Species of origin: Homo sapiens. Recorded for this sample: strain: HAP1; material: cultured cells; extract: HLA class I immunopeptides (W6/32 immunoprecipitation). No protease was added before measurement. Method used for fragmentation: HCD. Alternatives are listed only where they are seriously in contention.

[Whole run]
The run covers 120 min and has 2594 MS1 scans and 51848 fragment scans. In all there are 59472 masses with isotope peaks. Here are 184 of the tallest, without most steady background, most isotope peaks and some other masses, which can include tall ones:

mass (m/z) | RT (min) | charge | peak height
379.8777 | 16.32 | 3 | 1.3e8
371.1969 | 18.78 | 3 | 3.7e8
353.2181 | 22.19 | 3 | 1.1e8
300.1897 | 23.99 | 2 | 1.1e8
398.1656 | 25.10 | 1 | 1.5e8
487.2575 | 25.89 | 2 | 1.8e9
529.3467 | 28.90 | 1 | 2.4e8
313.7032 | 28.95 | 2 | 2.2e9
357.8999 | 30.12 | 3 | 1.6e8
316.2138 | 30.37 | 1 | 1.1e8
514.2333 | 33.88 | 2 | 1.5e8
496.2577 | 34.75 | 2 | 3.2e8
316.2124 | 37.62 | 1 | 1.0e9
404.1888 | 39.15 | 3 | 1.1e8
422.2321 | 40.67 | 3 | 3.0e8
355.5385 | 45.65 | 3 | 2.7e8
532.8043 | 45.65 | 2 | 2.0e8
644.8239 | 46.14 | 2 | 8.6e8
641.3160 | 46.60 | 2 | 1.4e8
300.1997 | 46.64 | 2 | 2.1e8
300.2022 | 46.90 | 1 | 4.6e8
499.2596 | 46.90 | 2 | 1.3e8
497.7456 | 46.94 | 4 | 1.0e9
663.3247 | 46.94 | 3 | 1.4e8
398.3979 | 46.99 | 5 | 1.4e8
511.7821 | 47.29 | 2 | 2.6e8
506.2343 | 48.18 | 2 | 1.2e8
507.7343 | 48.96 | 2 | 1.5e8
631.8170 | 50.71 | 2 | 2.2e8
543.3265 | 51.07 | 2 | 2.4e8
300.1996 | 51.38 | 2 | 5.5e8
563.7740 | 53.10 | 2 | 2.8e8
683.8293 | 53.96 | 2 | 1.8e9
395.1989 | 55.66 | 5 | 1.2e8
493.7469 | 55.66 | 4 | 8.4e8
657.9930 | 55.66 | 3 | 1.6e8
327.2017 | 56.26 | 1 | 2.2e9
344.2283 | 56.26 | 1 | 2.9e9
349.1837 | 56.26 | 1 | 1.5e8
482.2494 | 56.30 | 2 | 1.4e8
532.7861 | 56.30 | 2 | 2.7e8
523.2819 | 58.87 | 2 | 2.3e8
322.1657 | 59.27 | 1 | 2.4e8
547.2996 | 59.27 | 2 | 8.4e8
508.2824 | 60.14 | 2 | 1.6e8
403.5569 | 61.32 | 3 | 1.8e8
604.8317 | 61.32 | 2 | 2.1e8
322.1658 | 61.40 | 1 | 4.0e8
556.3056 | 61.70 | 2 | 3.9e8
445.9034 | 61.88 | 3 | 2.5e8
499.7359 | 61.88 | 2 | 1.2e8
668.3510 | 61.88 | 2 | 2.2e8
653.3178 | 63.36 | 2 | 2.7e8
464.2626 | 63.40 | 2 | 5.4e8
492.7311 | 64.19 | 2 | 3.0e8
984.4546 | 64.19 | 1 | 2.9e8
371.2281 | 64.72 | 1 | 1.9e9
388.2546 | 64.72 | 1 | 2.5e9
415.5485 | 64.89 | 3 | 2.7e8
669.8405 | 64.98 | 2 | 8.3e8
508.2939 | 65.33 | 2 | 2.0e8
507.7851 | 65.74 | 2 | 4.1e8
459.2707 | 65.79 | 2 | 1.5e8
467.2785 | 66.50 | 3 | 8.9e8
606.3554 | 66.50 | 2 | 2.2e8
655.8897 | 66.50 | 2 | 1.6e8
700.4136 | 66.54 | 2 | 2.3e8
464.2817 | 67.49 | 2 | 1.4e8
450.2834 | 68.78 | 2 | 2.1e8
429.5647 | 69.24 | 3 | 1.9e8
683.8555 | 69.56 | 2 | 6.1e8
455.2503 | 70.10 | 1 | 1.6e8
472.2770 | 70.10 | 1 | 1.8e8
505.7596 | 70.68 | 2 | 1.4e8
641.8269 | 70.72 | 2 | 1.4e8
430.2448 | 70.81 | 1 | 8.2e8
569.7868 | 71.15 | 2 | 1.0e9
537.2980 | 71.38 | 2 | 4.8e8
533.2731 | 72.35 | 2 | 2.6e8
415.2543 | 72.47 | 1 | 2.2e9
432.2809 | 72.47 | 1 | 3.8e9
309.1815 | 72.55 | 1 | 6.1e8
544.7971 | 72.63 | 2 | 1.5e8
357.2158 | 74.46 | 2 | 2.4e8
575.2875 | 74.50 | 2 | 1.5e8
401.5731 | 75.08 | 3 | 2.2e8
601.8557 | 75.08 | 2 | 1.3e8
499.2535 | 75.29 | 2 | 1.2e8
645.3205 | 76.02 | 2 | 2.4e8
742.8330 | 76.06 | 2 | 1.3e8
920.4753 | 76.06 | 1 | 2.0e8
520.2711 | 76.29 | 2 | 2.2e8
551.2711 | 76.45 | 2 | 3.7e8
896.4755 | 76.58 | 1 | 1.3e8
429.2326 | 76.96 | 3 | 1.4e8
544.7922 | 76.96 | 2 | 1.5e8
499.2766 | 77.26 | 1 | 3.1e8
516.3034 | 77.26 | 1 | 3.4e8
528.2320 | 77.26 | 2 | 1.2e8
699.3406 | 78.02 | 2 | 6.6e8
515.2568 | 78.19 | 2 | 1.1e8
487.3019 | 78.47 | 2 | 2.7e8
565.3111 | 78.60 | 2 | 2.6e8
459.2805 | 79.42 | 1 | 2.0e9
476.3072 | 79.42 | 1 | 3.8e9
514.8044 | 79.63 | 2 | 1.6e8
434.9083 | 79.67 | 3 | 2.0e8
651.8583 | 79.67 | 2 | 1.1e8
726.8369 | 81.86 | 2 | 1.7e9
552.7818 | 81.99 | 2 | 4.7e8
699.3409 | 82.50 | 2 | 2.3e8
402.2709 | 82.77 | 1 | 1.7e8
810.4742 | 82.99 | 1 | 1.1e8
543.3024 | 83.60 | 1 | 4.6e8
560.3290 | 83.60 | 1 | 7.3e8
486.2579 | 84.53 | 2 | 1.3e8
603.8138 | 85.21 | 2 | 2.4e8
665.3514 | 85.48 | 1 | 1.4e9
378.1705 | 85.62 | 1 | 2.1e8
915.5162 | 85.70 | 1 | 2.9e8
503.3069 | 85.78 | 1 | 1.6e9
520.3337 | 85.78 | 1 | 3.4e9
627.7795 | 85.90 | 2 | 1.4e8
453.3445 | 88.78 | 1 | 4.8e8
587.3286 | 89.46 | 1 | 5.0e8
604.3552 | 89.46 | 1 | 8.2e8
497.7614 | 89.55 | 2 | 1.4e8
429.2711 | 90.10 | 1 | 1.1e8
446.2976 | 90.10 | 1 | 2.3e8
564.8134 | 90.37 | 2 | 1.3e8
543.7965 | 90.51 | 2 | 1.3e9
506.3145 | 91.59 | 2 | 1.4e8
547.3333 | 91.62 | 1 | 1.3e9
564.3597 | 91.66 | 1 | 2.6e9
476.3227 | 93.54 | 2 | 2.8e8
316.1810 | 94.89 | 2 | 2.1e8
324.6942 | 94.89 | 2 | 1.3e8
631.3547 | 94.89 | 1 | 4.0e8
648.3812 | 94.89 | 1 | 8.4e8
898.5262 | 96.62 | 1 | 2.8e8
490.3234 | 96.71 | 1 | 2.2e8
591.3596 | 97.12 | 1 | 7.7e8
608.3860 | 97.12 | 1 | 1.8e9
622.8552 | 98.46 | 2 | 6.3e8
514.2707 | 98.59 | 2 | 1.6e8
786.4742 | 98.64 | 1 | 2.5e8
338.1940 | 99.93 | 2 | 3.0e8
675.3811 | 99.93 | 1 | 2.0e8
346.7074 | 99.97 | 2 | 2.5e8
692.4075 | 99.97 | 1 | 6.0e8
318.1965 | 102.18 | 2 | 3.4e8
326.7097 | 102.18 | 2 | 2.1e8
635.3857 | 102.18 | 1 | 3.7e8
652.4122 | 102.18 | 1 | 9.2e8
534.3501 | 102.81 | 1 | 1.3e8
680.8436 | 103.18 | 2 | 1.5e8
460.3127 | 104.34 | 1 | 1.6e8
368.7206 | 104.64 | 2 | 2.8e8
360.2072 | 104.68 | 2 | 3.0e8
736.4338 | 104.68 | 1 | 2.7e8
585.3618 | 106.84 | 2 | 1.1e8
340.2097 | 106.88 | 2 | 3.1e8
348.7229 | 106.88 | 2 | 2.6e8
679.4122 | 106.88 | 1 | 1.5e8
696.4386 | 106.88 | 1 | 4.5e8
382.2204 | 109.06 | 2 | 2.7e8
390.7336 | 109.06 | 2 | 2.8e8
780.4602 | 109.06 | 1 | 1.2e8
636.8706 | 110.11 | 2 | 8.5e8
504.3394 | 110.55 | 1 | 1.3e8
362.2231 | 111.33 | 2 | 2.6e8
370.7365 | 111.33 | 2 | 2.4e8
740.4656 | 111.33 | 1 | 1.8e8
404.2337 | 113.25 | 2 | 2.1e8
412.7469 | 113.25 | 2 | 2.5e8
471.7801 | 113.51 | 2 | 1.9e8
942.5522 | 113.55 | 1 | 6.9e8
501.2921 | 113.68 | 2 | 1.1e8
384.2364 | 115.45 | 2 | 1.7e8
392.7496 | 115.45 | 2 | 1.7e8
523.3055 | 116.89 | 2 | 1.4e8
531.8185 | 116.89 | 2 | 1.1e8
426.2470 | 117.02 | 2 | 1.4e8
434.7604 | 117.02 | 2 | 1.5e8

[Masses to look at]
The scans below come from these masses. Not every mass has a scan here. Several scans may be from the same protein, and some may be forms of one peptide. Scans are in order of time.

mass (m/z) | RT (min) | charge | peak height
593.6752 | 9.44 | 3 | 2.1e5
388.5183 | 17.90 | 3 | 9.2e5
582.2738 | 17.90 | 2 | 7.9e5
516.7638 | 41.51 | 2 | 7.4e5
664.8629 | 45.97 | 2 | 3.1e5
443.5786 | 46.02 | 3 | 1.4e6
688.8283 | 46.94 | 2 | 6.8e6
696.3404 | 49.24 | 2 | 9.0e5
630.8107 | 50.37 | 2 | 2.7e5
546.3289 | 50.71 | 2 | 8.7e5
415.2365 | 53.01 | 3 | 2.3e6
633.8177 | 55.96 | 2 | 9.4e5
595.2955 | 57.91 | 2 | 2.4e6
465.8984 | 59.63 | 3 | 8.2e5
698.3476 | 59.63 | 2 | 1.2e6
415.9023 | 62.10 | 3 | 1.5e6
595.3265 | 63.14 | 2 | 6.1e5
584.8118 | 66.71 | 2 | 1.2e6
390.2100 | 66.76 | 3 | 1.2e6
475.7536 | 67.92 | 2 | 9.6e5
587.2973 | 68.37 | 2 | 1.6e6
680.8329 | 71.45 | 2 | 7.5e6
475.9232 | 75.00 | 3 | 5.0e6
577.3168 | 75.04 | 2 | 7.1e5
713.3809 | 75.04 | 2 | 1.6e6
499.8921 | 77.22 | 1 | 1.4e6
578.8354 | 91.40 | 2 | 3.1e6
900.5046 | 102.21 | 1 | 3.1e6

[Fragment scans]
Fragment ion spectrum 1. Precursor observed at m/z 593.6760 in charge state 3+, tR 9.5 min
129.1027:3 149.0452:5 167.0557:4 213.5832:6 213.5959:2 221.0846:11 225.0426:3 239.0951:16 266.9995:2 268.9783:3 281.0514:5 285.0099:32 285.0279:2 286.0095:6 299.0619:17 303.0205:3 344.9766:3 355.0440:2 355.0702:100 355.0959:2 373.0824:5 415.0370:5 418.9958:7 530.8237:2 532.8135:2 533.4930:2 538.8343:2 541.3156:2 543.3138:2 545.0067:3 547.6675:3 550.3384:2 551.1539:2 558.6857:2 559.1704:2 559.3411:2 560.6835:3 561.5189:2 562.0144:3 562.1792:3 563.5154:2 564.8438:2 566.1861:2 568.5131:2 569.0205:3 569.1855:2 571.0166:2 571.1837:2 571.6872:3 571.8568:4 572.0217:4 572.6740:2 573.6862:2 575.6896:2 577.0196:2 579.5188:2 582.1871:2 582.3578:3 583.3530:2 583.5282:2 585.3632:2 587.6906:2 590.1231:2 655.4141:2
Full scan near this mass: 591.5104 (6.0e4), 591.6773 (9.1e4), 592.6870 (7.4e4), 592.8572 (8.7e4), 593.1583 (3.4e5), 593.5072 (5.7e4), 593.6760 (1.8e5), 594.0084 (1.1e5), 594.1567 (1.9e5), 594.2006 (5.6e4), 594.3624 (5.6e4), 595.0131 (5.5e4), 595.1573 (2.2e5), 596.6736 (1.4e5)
Candidate sequences: unknown

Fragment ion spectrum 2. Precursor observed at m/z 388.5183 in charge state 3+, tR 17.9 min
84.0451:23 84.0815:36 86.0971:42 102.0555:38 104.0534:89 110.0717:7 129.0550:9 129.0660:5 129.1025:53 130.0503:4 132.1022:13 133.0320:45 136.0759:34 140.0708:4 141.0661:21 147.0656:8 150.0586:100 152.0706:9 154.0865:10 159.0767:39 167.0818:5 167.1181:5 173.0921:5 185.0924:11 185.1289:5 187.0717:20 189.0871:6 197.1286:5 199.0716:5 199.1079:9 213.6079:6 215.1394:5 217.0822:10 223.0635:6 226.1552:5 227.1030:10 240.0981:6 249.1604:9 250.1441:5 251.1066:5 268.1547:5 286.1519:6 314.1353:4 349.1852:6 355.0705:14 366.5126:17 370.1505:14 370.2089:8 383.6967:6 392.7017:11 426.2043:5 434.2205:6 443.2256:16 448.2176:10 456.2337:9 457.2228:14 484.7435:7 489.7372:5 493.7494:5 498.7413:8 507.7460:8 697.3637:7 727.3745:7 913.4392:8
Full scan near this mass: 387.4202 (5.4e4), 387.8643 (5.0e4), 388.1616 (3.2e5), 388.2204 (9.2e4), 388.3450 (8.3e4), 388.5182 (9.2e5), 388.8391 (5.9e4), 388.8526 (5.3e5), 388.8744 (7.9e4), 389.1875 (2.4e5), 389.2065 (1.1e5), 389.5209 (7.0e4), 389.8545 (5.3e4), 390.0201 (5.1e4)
Candidate sequences:
- GEKRPESETM (confidence 0.99)
Matched peaks:
150.0586,y1
251.1066,y2
187.0717,b2
697.3637,b6
349.1852,b6^2
392.7017,b7^2
913.4392,b8
457.2228,b8^2
507.7460,b9^2
383.6967,b7-18^2
448.2176,b8-18^2
498.7413,b9-18^2
159.0767,a2
314.1353,int PES
84.0451,imm E-18
84.0815,imm K-17
102.0555,imm E
104.0534,imm M

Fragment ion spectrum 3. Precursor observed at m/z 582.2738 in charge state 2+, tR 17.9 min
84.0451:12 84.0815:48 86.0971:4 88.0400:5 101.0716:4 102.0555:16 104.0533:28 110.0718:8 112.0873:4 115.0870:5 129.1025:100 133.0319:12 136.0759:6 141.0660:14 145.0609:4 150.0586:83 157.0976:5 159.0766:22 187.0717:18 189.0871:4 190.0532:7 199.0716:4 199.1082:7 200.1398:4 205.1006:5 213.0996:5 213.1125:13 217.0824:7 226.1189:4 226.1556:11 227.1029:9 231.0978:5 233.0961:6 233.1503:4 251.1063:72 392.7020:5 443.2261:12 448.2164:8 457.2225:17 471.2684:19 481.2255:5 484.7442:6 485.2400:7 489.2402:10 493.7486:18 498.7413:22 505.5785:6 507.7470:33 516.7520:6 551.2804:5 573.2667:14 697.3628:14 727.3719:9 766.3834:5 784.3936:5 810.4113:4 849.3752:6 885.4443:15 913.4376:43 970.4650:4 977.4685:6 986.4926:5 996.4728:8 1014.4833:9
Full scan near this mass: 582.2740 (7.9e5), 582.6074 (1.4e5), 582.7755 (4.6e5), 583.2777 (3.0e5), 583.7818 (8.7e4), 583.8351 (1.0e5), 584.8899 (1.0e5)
Same neutral mass as scan 2, in a different charge state and at about the same time. Shared peaks include scan 2's b2, b6, b7^2, b8, b8^2, b9^2, y1 and y2.
Candidate sequences:
- GEKRPESETM (confidence 0.99)
Matched peaks:
150.0586,y1
251.1063,y2
849.3752,y7
977.4685,y8
489.2402,y8^2
187.0717,b2
471.2684,b4
697.3628,b6
784.3936,b7
392.7020,b7^2
913.4376,b8
457.2225,b8^2
1014.4833,b9
507.7470,b9^2
233.0961,y2-18
766.3834,b7-18
448.2164,b8-18^2
996.4728,b9-18
498.7413,b9-18^2
159.0766,a2
885.4443,a8
986.4926,a9
573.2667,precursor-18^2
189.0871,int ES-28
199.0716,int ES-18
199.1082,int PE-28
217.0824,int ES
227.1029,int PE
231.0978,int ET
84.0451,imm E-18
84.0815,imm K-17
102.0555,imm E
104.0533,imm M
112.0873,imm R-17

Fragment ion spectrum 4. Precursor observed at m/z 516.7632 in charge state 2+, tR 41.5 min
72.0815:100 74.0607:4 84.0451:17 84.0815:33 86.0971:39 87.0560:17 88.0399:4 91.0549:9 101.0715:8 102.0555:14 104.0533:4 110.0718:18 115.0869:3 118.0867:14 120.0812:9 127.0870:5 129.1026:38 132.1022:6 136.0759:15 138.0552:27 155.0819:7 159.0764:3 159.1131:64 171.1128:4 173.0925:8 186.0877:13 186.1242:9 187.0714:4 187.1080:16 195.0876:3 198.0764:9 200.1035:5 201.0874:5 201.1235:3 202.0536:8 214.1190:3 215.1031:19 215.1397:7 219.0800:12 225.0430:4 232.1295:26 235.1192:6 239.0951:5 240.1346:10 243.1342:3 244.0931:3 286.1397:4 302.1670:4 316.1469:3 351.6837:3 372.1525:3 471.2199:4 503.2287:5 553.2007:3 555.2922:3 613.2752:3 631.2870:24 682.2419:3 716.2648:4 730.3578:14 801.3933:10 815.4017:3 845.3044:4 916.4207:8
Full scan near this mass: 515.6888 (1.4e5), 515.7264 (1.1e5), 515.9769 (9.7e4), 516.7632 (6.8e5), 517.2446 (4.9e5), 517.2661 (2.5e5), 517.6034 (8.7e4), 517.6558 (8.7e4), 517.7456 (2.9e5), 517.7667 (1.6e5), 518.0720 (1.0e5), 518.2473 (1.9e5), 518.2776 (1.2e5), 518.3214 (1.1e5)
Candidate sequences:
- KMAGDQVANV (confidence 0.99)
Matched peaks:
118.0867,y1
232.1295,y2
503.2287,b5
631.2870,b6
316.1469,b6^2
730.3578,b7
801.3933,b8
214.1190,y2-18
215.1031,y2-17
286.1397,y3-17
613.2752,b6-18
244.0931,int AGD
372.1525,int AGDQ
72.0815,imm V
84.0451,imm Q-17
84.0815,imm K-17
87.0560,imm N
88.0399,imm D
101.0715,imm Q
104.0533,imm M

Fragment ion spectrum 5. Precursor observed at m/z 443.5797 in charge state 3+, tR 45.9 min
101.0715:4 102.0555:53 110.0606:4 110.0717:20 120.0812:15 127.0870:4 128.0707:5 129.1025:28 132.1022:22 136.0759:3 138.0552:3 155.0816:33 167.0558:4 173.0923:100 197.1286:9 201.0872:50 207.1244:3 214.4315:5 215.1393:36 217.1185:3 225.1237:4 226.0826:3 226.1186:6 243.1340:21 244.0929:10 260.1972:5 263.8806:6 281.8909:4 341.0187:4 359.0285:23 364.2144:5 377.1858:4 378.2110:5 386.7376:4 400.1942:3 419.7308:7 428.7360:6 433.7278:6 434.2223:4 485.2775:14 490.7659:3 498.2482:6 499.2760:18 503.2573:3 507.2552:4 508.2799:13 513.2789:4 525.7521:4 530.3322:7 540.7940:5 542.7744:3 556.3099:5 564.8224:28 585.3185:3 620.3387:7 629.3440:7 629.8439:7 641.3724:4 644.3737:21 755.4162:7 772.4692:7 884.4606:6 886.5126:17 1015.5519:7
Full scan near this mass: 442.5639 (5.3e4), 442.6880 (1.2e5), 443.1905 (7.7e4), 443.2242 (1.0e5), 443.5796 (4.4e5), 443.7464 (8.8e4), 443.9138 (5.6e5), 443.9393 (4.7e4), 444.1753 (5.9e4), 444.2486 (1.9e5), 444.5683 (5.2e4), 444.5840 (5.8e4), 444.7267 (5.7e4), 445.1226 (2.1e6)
Candidate sequences:
- AELENKNREIL (confidence 0.99)
Matched peaks:
132.1022,y1
530.3322,y4
644.3737,y5
772.4692,y6
386.7376,y6^2
886.5126,y7
1015.5519,y8
508.2799,y8^2
564.8224,y9^2
629.3440,y10^2
201.0872,b2
542.7744,b9^2
499.2760,y8-18^2
556.3099,y9-17^2
620.3387,y10-18^2
173.0923,a2
215.1393,int EL-28
225.1237,int EL-18
226.0826,int EN-18
243.1340,int EL
244.0929,int EN
400.1942,int NRE
513.2789,int NREI
102.0555,imm E
629.8439,y10^2 13C

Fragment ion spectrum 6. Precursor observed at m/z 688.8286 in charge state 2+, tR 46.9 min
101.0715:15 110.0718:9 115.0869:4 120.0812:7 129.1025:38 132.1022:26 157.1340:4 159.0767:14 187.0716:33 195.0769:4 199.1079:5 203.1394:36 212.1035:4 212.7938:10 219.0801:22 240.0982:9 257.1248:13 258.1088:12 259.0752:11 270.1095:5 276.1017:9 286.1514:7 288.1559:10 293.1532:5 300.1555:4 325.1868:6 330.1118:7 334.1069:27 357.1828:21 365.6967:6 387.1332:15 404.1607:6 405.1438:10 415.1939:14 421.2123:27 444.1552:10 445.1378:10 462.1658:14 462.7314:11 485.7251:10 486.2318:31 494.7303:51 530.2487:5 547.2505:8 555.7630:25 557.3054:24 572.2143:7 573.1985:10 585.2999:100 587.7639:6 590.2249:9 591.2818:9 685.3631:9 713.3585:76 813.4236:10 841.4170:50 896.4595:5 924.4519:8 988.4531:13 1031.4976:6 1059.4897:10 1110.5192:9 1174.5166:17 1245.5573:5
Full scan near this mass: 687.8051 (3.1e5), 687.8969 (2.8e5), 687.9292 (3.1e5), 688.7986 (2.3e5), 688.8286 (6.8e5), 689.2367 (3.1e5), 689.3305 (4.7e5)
Candidate sequences:
- REEAVQQM(+15.99)ADAL (confidence 0.99)
Matched peaks:
132.1022,y1
203.1394,y2
286.1514,b2
415.1939,b3
486.2318,b4
585.2999,b5
713.3585,b6
357.1828,b6^2
841.4170,b7
421.2123,b7^2
988.4531,b8
494.7303,b8^2
1059.4897,b9
530.2487,b9^2
1174.5166,b10
587.7639,b10^2
1245.5573,b11
300.1555,y3-18
924.4519,b8-64
485.7251,b8-18^2
1110.5192,b10-64
557.3054,a5
685.3631,a6
813.4236,a7
1031.4976,a9
159.0767,int AD-28
187.0716,int AD
219.0801,int M(+15.99)A
257.1248,int QQ
258.1088,int ADA
276.1017,int QM(+15.99)
334.1069,int M(+15.99)AD
404.1607,int QQM(+15.99)
405.1438,int M(+15.99)ADA
462.1658,int QM(+15.99)AD
101.0715,imm Q

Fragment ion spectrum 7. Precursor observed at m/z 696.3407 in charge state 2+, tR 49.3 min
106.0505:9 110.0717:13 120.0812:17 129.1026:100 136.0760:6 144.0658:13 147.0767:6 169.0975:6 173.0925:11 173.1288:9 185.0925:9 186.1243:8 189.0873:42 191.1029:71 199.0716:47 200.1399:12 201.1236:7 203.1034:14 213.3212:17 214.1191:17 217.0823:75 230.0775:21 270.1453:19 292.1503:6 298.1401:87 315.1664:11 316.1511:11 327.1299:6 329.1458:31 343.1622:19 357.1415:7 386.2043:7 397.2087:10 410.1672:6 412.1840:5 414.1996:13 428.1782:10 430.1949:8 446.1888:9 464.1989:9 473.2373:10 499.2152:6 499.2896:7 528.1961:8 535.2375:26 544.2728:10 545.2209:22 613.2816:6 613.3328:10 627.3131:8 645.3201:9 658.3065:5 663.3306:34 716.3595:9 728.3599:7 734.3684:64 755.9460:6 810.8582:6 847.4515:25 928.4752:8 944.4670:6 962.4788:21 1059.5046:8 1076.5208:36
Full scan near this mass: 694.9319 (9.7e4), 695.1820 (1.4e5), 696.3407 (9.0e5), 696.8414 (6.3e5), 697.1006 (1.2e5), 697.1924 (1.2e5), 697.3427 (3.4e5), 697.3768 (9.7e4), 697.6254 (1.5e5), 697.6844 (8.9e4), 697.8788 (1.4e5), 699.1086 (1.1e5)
Candidate sequences: unknown

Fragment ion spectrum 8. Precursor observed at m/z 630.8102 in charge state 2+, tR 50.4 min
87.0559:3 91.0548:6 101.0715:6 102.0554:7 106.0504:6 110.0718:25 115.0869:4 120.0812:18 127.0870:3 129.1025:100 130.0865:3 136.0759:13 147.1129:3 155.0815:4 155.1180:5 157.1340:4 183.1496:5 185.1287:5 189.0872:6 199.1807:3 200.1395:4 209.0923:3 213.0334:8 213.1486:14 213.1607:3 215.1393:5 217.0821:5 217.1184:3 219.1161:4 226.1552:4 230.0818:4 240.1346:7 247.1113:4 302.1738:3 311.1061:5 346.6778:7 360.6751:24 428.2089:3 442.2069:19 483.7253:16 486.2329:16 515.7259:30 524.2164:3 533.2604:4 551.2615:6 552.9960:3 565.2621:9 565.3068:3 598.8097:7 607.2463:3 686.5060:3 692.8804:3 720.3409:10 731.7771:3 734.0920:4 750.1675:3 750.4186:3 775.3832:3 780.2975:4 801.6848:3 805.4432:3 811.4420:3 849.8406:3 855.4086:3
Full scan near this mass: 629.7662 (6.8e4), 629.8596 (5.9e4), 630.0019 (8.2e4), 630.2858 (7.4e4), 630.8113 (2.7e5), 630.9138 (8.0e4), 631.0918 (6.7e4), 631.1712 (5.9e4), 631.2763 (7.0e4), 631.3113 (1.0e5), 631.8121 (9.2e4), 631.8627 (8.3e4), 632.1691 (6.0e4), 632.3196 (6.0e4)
Candidate sequences: unidentified

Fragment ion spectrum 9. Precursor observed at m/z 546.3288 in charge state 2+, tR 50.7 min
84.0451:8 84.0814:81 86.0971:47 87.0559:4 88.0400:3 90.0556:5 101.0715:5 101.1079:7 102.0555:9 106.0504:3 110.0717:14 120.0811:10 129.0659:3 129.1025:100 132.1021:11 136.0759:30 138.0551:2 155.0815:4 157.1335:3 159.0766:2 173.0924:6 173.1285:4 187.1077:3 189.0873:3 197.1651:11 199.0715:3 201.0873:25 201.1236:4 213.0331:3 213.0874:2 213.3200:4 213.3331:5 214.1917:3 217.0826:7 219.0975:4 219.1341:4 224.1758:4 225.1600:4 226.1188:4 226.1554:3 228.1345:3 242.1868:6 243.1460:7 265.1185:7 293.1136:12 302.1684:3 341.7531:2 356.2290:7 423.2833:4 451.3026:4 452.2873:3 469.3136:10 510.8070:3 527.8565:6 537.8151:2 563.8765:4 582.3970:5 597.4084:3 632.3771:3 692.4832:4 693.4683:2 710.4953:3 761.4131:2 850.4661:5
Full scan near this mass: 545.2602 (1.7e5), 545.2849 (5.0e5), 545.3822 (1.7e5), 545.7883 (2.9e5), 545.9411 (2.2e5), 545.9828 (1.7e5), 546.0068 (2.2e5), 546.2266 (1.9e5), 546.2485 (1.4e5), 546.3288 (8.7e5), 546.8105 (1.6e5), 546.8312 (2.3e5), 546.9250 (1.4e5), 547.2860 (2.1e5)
Candidate sequences:
- KLLNKIYEA (confidence 0.99)
Matched peaks:
90.0556,y1
219.0975,y2
850.4661,y7
242.1868,b2
469.3136,b4
597.4084,b5
710.4953,b6
201.0873,y2-18
224.1758,b2-18
225.1600,b2-17
451.3026,b4-18
452.2873,b4-17
226.1554,b4-18^2
692.4832,b6-18
693.4683,b6-17
101.1079,a1
214.1917,a2
537.8151,precursor-17^2
356.2290,int LNK
84.0451,imm E-18
84.0814,imm K-17
86.0971,imm L/I
87.0559,imm N
102.0555,imm E
136.0759,imm Y

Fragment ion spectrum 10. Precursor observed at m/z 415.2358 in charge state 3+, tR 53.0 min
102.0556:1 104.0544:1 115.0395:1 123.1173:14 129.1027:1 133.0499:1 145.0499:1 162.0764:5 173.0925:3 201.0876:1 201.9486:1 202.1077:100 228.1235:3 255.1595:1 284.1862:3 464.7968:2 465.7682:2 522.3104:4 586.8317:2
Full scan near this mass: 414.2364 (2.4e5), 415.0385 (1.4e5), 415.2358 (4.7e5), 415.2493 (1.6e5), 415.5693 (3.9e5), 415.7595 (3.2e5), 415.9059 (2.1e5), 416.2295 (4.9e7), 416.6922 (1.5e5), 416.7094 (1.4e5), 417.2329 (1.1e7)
Candidate sequences:
- AEDAKWRVRL (confidence 0.90)
Matched peaks:
464.7968,y7^2
522.3104,y8^2
586.8317,y9^2
201.0876,b2
173.0925,a2
102.0556,imm E

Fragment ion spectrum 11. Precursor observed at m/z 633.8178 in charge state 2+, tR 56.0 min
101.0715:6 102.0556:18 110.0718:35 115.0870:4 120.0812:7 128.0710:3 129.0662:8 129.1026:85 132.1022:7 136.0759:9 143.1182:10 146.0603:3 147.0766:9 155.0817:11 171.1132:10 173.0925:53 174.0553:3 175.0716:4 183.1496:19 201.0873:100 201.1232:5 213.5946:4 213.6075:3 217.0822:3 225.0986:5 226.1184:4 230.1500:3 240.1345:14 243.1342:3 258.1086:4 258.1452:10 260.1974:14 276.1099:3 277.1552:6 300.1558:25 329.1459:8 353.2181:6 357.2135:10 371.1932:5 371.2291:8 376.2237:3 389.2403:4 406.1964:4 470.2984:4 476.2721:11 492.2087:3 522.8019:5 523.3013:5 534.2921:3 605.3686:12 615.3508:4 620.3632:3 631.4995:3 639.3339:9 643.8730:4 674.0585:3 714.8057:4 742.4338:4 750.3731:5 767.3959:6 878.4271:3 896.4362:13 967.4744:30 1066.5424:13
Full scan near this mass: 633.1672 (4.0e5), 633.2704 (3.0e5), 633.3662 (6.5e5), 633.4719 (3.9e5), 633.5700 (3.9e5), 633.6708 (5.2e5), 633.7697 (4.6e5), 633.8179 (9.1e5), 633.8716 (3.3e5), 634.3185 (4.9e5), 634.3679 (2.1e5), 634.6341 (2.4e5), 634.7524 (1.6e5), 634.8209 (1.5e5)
Candidate sequences:
- AEVAEQYSEKL (confidence 0.99)
Matched peaks:
132.1022,y1
260.1974,y2
389.2403,y3
476.2721,y4
639.3339,y5
767.3959,y6
896.4362,y7
967.4744,y8
1066.5424,y9
201.0873,b2
300.1558,b3
371.1932,b4
371.2291,y3-18
750.3731,y6-17
878.4271,y7-18
173.0925,a2
143.1182,int VA-28
171.1132,int VA
217.0822,int SE
230.1500,int EK-28
240.1345,int EK-18
258.1086,int EQ
258.1452,int EK
329.1459,int AEQ
492.2087,int AEQY
101.0715,imm Q
102.0556,imm E
136.0759,imm Y

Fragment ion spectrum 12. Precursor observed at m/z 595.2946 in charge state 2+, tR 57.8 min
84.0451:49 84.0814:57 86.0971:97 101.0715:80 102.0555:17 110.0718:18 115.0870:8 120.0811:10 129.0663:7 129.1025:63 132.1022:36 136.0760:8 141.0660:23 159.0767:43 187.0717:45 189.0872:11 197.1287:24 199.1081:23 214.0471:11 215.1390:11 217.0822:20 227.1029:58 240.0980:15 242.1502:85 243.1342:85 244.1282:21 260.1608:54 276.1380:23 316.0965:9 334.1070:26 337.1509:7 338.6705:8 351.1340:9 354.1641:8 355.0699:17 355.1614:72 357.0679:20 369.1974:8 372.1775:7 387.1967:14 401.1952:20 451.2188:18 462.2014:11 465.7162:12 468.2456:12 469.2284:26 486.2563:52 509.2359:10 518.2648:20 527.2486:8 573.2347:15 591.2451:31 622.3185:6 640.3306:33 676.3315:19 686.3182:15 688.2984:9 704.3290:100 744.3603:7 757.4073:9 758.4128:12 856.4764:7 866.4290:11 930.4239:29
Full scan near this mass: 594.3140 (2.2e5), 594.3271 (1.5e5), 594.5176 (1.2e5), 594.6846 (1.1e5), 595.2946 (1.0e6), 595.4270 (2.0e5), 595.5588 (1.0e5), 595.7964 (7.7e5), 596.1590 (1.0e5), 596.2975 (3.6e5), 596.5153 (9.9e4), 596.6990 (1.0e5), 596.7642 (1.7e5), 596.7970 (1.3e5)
Candidate sequences:
- GEM(+15.99)KELPEQL (confidence 0.99)
Matched peaks:
132.1022,y1
260.1608,y2
486.2563,y4
856.4764,y7
187.0717,b2
334.1070,b3
462.2014,b4
591.2451,b5
704.3290,b6
401.1952,b7^2
930.4239,b8
465.7162,b8^2
242.1502,y2-18
243.1342,y2-17
372.1775,y3-17
468.2456,y4-18
469.2284,y4-17
316.0965,b3-18
527.2486,b5-64
573.2347,b5-18
640.3306,b6-64
686.3182,b6-18
866.4290,b8-64
159.0767,a2
676.3315,a6
199.1081,int PE-28
227.1029,int PE
276.1380,int M(+15.99)K
337.1509,int PEQ-18
355.1614,int PEQ
518.2648,int M(+15.99)KEL
84.0451,imm E-18
84.0814,imm K-17
86.0971,imm L/I
101.0715,imm Q
102.0555,imm E

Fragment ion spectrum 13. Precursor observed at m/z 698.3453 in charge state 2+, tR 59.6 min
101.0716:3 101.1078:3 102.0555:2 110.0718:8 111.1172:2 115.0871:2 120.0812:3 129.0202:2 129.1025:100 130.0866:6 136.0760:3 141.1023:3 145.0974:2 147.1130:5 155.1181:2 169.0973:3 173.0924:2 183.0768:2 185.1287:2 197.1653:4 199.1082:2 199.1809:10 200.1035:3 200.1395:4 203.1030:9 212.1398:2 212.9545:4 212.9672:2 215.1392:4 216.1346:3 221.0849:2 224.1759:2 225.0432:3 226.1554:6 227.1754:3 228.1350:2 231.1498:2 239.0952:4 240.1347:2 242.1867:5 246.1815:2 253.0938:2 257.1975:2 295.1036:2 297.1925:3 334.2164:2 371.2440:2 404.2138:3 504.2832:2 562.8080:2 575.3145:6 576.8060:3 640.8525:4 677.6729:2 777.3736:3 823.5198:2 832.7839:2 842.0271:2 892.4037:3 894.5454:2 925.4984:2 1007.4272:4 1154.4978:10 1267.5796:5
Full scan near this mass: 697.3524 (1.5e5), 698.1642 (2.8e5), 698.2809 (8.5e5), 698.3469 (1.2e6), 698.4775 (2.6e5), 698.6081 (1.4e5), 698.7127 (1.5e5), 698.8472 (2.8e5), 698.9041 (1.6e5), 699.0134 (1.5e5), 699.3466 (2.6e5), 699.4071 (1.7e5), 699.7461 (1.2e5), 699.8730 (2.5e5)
Candidate sequences:
- KLFDDSDERGTL (confidence 0.99)
Matched peaks:
575.3145,y5
777.3736,y7
892.4037,y8
1007.4272,y9
1154.4978,y10
1267.5796,y11
242.1867,b2
504.2832,b4
215.1392,y2-18
224.1759,b2-18
371.2440,b3-18
101.1078,a1
102.0555,imm E
120.0812,imm F

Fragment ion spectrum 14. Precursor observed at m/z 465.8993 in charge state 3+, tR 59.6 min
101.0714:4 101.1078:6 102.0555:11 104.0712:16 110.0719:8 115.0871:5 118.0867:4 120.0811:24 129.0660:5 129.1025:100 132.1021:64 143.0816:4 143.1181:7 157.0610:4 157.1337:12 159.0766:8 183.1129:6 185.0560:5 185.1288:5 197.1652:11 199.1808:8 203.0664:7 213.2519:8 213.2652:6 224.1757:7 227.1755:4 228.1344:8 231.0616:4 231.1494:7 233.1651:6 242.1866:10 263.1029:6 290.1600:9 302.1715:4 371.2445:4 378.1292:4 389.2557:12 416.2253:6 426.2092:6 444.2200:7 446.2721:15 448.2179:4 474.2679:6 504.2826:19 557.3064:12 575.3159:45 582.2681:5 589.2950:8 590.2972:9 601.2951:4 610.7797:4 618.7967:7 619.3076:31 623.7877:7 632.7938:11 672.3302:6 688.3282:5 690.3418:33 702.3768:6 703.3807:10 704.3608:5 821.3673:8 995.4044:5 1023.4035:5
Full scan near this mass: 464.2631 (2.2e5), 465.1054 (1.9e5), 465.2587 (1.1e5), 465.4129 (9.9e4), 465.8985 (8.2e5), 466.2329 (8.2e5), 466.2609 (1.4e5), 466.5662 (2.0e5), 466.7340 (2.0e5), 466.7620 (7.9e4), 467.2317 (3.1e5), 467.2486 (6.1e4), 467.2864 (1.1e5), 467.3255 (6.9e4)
Same neutral mass as scan 13, at another charge and at about the same time. The peaks in common include scan 13's b2, b4 and y5.
Candidate sequences:
- KLFDDSDERGTL (confidence 0.99)
Matched peaks:
132.1021,y1
446.2721,y4
575.3159,y5
690.3418,y6
242.1866,b2
389.2557,b3
504.2826,b4
619.3076,b5
821.3673,b7
582.2681,b10^2
632.7938,b11^2
557.3064,y5-18
672.3302,y6-18
224.1757,b2-18
371.2445,b3-18
601.2951,b5-18
688.3282,b6-18
623.7877,b11-18^2
101.1078,a1
159.0766,int GT
185.0560,int DS-18
203.0664,int DS
231.0616,int DD
263.1029,int FD
378.1292,int FDD
444.2200,int ERGT
102.0555,imm E
120.0811,imm F

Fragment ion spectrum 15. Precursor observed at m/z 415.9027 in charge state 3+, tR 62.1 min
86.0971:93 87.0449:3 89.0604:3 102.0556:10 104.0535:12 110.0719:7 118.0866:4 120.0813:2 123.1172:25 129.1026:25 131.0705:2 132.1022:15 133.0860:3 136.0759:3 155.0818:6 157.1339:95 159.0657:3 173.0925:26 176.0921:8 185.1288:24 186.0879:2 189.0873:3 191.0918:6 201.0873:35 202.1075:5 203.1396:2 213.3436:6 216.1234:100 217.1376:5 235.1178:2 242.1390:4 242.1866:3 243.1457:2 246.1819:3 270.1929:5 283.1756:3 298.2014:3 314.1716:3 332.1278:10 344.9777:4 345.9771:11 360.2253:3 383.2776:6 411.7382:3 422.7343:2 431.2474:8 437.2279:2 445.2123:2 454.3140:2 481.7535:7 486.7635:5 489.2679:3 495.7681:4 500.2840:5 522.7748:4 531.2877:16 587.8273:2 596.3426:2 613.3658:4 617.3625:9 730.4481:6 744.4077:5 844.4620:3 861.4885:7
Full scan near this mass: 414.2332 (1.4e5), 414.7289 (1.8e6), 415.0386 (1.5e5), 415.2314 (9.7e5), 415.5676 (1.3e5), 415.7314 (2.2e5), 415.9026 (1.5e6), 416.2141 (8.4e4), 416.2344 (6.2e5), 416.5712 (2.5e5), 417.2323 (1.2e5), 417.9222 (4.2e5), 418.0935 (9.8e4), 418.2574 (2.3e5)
Candidate sequences:
- ALAEMLKENKV (confidence 0.99)
Matched peaks:
118.0866,y1
246.1819,y2
360.2253,y3
489.2679,y4
617.3625,y5
730.4481,y6
861.4885,y7
431.2474,y7^2
495.7681,y8^2
531.2877,y9^2
587.8273,y10^2
185.1288,b2
844.4620,y7-17
422.7343,y7-17^2
486.7635,y8-18^2
522.7748,y9-17^2
157.1339,a2
173.0925,int AE-28
201.0873,int AE
242.1866,int LK
243.1457,int NK
314.1716,int LAE
332.1278,int AEM
445.2123,int LAEM
500.2840,int KENK
86.0971,imm L/I
102.0556,imm E
104.0535,imm M

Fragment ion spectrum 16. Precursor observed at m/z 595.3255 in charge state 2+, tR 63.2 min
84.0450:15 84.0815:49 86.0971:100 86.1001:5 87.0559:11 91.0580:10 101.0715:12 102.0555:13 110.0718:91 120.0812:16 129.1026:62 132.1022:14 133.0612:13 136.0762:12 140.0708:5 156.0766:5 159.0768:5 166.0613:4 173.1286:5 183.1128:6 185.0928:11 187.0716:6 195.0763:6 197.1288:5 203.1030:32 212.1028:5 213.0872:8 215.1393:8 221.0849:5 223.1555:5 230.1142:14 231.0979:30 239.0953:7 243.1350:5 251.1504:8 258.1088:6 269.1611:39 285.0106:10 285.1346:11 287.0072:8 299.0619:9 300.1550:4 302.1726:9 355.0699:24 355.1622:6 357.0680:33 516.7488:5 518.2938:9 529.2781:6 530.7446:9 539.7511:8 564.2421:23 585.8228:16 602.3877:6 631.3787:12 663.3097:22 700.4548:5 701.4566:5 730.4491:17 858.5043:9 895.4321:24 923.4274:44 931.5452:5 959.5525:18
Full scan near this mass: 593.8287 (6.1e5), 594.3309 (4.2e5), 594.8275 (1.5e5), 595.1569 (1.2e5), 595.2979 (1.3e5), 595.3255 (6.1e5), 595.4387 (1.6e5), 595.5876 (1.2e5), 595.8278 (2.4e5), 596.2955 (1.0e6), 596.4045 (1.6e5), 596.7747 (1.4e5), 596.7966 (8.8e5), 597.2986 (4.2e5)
Candidate sequences:
- TETQVIRETL (confidence 0.99)
Matched peaks:
132.1022,y1
518.2938,y4
631.3787,y5
730.4491,y6
858.5043,y7
959.5525,y8
231.0979,b2
215.1393,y2-18
213.0872,b2-18
203.1030,a2
84.0450,imm E-18
86.0971,imm L/I
101.0715,imm Q
102.0555,imm E
Looks chimeric with: REYDVPYHI, 2+, precursor 596.30. Ions: y2 269.1611, y4 529.2781, b4 564.2421, b5 663.3097, b7 923.4274

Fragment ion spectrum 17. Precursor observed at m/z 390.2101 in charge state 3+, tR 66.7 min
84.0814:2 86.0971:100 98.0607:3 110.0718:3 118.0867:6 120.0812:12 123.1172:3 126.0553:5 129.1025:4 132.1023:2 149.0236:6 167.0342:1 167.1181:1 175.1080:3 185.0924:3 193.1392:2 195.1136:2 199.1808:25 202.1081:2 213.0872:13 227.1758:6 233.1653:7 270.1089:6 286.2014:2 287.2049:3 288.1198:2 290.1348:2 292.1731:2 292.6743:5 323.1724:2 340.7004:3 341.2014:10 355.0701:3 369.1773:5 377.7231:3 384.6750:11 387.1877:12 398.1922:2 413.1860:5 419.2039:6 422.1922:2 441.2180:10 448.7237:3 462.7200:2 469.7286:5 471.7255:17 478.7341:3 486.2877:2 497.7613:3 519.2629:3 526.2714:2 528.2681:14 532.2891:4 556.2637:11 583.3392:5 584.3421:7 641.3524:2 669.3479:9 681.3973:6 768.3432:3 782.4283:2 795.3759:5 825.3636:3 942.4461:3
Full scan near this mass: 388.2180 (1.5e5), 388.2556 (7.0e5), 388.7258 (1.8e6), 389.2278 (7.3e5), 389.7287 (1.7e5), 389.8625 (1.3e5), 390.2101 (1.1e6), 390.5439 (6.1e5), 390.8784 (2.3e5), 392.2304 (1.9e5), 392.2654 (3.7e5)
Candidate sequences:
- LLFDRHPDGV (confidence 0.99)
Matched peaks:
118.0867,y1
175.1080,y2
290.1348,y3
387.1877,y4
795.3759,y7
398.1922,y7^2
942.4461,y8
471.7255,y8^2
528.2681,y9^2
227.1758,b2
782.4283,b6
497.7613,b8^2
526.2714,b9^2
369.1773,y4-18
462.7200,y8-18^2
519.2629,y9-18^2
199.1808,a2
185.0924,int PD-28
213.0872,int PD
270.1089,int PDG
419.2039,int FDR
532.2891,int LFDR
556.2637,int FDRH
86.0971,imm L/I
110.0718,imm H
120.0812,imm F

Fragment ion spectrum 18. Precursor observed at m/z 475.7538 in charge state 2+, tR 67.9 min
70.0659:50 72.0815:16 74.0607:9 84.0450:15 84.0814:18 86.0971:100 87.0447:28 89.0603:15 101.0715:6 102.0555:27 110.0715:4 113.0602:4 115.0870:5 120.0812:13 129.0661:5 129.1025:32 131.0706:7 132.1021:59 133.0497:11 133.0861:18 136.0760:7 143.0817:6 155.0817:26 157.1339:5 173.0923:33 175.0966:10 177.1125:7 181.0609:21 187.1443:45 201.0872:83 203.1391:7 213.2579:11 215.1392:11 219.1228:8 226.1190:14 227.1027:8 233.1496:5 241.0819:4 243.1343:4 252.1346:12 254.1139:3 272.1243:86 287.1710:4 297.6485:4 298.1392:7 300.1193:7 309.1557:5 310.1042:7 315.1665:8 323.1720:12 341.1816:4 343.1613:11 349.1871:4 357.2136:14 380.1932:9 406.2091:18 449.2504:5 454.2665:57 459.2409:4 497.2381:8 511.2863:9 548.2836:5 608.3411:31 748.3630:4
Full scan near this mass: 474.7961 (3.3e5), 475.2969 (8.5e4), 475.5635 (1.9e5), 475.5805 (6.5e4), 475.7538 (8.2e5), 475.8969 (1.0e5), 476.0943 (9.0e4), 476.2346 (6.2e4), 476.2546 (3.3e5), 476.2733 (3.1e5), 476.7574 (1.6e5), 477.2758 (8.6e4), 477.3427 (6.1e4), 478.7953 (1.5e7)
Candidate sequences:
- AEAAPGPPGAL (confidence 0.99)
Matched peaks:
132.1021,y1
203.1391,y2
357.2136,y4
454.2665,y5
511.2863,y6
608.3411,y7
201.0872,b2
272.1243,b3
343.1613,b4
497.2381,b6
748.3630,b9
254.1139,b3-18
173.0923,a2
315.1665,a4
101.0715,int GA-28
115.0870,int AA-28
129.0661,int GA
143.0817,int AA
155.0817,int PG
226.1190,int APG
252.1346,int PGP
309.1557,int GPPG
323.1720,int APGP
349.1871,int PGPP
406.2091,int PGPPG
70.0659,imm P
84.0450,imm E-18
86.0971,imm L/I
102.0555,imm E

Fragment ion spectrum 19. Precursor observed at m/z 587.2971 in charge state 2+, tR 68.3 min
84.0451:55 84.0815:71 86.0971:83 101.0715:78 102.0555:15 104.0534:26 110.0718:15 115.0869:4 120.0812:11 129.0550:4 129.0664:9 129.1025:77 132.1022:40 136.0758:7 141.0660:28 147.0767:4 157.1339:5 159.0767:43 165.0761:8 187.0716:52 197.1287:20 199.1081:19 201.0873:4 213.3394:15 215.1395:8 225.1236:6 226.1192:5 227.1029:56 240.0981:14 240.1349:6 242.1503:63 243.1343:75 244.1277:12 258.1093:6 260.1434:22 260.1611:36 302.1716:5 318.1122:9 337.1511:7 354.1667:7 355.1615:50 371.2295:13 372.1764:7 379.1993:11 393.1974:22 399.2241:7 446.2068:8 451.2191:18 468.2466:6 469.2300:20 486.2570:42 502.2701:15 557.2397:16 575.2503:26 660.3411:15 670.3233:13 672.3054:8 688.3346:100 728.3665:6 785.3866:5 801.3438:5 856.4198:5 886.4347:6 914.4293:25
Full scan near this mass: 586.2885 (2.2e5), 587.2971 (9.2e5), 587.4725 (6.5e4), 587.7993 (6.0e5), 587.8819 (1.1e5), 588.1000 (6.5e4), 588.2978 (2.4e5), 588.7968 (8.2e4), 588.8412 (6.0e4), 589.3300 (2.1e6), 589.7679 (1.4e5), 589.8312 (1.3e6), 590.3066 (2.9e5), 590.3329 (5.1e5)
Compared with scan 12, this peptide measures about 15.99 Da lighter. The peaks in common include scan 12's b2, y1, y2 and y4. Moved by the same mass, divided by the ion's charge: scan 12's b3 to 318.1122, b4 to 446.2068, b5 to 575.2503, b6 to 688.3346, b7^2 to 393.1974.
Candidate sequences:
- GEMKELPEQL (confidence 0.99)
Matched peaks:
132.1022,y1
260.1611,y2
486.2570,y4
187.0716,b2
318.1122,b3
446.2068,b4
575.2503,b5
688.3346,b6
785.3866,b7
393.1974,b7^2
914.4293,b8
242.1503,y2-18
243.1343,y2-17
372.1764,y3-17
468.2466,y4-18
469.2300,y4-17
557.2397,b5-18
670.3233,b6-18
159.0767,a2
660.3411,a6
886.4347,a8
199.1081,int PE-28
227.1029,int PE
240.0981,int EQ-18
258.1093,int EQ
260.1434,int MK
337.1511,int PEQ-18
355.1615,int PEQ
371.2295,int KEL
502.2701,int MKEL
84.0451,imm E-18
84.0815,imm K-17
86.0971,imm L/I
101.0715,imm Q
102.0555,imm E
104.0534,imm M

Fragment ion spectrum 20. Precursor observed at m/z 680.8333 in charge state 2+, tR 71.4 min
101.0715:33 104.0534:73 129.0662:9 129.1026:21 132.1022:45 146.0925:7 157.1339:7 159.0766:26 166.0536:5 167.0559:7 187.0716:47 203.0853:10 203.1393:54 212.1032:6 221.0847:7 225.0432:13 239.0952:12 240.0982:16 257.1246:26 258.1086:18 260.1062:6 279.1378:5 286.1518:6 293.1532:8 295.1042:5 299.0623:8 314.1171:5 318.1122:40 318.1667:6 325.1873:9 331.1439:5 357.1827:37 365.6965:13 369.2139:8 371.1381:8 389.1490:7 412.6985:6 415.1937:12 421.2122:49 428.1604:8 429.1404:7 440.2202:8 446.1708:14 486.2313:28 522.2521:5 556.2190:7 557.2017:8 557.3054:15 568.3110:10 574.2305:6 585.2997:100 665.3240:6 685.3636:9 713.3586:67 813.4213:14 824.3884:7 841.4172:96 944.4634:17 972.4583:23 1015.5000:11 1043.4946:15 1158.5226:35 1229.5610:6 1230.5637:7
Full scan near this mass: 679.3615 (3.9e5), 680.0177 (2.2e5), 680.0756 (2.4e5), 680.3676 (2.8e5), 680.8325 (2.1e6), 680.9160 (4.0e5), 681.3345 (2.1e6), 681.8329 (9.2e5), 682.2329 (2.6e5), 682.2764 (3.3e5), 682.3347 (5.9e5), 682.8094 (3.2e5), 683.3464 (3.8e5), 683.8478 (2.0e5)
Relative to scan 6, this peptide measures about 15.99 Da lighter. Recurring here: scan 6's b4, b5, b6, b6^2, b7, b7^2, y1 and y2. Shifted by that mass, divided by the ion's charge: that scan's b8 to 972.4583, b9 to 1043.4946, b9^2 to 522.2521, b10 to 1158.5226, b11 to 1229.5610.
Candidate sequences:
- REEAVQQMADAL (confidence 0.99)
Matched peaks:
132.1022,y1
203.1393,y2
318.1667,y3
286.1518,b2
415.1937,b3
486.2313,b4
585.2997,b5
713.3586,b6
357.1827,b6^2
841.4172,b7
421.2122,b7^2
972.4583,b8
1043.4946,b9
522.2521,b9^2
1158.5226,b10
1229.5610,b11
824.3884,b7-17
412.6985,b7-17^2
557.3054,a5
685.3636,a6
813.4213,a7
944.4634,a8
1015.5000,a9
159.0766,int AD-28
187.0716,int AD
203.0853,int MA
257.1246,int QQ
258.1086,int ADA
260.1062,int QM
318.1122,int MAD
331.1439,int QMA
389.1490,int MADA
446.1708,int QMAD
101.0715,imm Q
104.0534,imm M
1230.5637,b11 13C

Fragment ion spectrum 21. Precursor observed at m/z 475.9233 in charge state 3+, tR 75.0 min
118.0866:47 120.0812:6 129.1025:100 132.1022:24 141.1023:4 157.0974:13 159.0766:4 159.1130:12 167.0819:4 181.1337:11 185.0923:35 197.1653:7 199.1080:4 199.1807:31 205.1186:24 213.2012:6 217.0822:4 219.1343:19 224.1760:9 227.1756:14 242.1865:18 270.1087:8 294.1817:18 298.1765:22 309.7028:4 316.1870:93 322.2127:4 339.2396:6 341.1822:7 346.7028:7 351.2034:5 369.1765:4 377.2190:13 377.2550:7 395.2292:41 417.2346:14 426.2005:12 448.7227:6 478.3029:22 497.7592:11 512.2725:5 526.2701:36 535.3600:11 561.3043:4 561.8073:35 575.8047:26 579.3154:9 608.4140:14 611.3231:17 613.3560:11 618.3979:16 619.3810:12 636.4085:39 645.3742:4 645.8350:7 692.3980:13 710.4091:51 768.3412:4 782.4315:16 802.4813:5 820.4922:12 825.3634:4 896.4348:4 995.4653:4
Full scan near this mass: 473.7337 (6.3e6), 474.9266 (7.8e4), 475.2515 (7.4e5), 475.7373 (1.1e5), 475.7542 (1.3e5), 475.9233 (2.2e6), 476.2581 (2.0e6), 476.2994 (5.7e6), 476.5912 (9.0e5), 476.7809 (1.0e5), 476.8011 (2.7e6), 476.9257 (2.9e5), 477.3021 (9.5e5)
Compared with scan 17, the neutral mass is about 257.14 Da heavier. Shared peaks include scan 17's b2, b6, b8^2, b9^2 and y1.
Candidate sequences:
- LLFDRHPDGVASV (confidence 0.99)
Matched peaks:
118.0866,y1
205.1186,y2
227.1756,b2
645.3742,b5
782.4315,b6
497.7592,b8^2
526.2701,b9^2
575.8047,b10^2
611.3231,b11^2
645.8350,b12-18^2
199.1807,a2
270.1087,int PDG
369.1765,int PDGV
120.0812,imm F
Looks chimeric with: KIPPVTPSI, 2+, precursor 476.30. Ions: y1 132.1022, y2 219.1343, b2 242.1865, y3 316.1870, b3 339.2396, y4 417.2346, b5 535.3600, y6 613.3560, b6 636.4085, y7 710.4091, b8 820.4922

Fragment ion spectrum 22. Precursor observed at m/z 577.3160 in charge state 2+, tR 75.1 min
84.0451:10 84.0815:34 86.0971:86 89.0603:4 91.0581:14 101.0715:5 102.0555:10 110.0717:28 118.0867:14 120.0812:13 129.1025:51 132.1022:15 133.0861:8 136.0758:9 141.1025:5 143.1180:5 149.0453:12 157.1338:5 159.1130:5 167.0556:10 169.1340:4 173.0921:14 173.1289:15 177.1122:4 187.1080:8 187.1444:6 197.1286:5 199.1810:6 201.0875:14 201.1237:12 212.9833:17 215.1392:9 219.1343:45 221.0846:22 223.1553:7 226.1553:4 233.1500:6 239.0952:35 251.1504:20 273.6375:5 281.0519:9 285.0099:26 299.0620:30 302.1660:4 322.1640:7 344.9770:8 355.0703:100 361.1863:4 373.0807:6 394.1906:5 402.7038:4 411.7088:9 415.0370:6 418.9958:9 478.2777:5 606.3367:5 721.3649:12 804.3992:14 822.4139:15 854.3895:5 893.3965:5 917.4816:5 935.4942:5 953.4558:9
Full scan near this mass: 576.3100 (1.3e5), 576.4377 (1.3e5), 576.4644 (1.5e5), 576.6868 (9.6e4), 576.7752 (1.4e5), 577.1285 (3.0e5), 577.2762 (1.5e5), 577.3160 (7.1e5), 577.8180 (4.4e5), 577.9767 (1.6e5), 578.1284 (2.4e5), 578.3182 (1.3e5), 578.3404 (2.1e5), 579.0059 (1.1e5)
Candidate sequences:
- HLLNQDTLTV (confidence 0.99)
Matched peaks:
118.0867,y1
219.1343,y2
251.1504,b2
478.2777,b4
606.3367,b5
721.3649,b6
361.1863,b6^2
822.4139,b7
411.7088,b7^2
935.4942,b8
201.1237,y2-18
804.3992,b7-18
402.7038,b7-18^2
917.4816,b8-18
223.1553,a2
84.0451,imm Q-17
86.0971,imm L/I
101.0715,imm Q
110.0717,imm H

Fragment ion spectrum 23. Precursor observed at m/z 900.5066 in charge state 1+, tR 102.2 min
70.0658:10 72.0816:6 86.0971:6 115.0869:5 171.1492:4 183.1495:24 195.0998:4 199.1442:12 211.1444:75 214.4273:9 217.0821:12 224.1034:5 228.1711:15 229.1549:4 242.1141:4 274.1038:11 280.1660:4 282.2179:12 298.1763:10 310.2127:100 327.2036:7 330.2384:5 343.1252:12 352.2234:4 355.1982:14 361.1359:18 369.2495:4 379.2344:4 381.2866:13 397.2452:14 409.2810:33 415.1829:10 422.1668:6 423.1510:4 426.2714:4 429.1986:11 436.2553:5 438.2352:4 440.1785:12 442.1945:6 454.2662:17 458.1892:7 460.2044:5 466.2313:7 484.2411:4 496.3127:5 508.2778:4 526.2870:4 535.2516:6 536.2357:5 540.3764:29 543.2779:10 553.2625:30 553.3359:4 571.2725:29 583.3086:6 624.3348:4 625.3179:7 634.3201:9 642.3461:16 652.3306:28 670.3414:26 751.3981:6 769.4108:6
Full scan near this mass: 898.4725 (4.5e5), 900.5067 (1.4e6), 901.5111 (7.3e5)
Candidate sequences:
- SEGSPLVVL (confidence 0.99)
Matched peaks:
330.2384,y3
540.3764,y5
217.0821,b2
274.1038,b3
361.1359,b4
458.1892,b5
571.2725,b6
670.3414,b7
769.4108,b8
343.1252,b4-18
440.1785,b5-18
553.2625,b6-18
652.3306,b7-18
751.3981,b8-18
543.2779,a6
642.3461,a7
224.1034,int GSP-18
242.1141,int GSP
280.1660,int SPL-18
298.1763,int SPL
310.2127,int PLV
355.1982,int GSPL
397.2452,int SPLV
409.2810,int PLVV
70.0658,imm P
72.0816,imm V
86.0971,imm L/I

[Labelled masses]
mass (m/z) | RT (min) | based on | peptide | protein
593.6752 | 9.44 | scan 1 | unknown | -
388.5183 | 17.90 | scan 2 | GEKRPESETM | URB1
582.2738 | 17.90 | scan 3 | GEKRPESETM | URB1
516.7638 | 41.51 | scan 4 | KMAGDQVANV | PPP2R1B
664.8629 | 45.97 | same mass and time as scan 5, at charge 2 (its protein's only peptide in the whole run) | AELENKNREIL | DTNA (or a close relative) (rests on one peptide)
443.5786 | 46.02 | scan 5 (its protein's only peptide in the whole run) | AELENKNREIL | DTNA (or a close relative) (rests on one peptide)
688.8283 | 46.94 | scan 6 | REEAVQQM(+15.99)ADAL | WASH2P (or a close relative)
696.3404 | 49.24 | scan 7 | unknown | -
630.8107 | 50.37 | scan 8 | unknown | -
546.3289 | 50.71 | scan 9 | KLLNKIYEA | URB1
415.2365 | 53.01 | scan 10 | AEDAKWRVRL | PPP2R1B (or a close relative)
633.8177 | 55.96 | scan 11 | AEVAEQYSEKL | OGT
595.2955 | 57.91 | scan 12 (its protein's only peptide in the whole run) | GEM(+15.99)KELPEQL | SAFB (rests on one peptide)
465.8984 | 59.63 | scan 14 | KLFDDSDERGTL | HTATSF1
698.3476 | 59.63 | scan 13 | KLFDDSDERGTL | HTATSF1
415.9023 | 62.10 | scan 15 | ALAEMLKENKV | TMOD1
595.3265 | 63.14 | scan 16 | TETQVIRETL | TUBGCP5
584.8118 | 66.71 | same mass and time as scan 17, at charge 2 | LLFDRHPDGV | HTATSF1
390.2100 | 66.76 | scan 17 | LLFDRHPDGV | HTATSF1
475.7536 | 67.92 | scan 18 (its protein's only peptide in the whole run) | AEAAPGPPGAL | ACAP3 (rests on one peptide)
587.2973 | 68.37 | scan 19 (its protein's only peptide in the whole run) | GEMKELPEQL | SAFB (rests on one peptide)
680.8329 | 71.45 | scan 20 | REEAVQQMADAL | WASH2P (or a close relative)
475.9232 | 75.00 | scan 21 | LLFDRHPDGVASV | HTATSF1
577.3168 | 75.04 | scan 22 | HLLNQDTLTV | KLHL7
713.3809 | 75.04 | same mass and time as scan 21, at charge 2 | LLFDRHPDGVASV | HTATSF1
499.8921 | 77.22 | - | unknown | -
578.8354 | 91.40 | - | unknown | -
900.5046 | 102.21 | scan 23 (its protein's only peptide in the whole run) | SEGSPLVVL | MET (rests on one peptide)

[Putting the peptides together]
- Scans 2, 3 and 9: 2 peptides of Nucleolar pre-ribosomal-associated protein 1 (URB1, O60287). These scans cover residues 87-96 and 395-403 of its 2271 residues.
- Scans 4 and 10: 2 peptides of Serine/threonine-protein phosphatase 2A 65 kDa regulatory subunit A beta isoform (PPP2R1B, P30154). These scans cover residues 424-433 and 539-548 of its 601 residues. 1 of the peptides could also come from a close relative.
- Scans 13, 14, 17 and 21: 3 peptides of 17S U2 SnRNP complex component HTATSF1 (HTATSF1, O43719). These scans cover residues 305-317 and 716-727 of its 755 residues.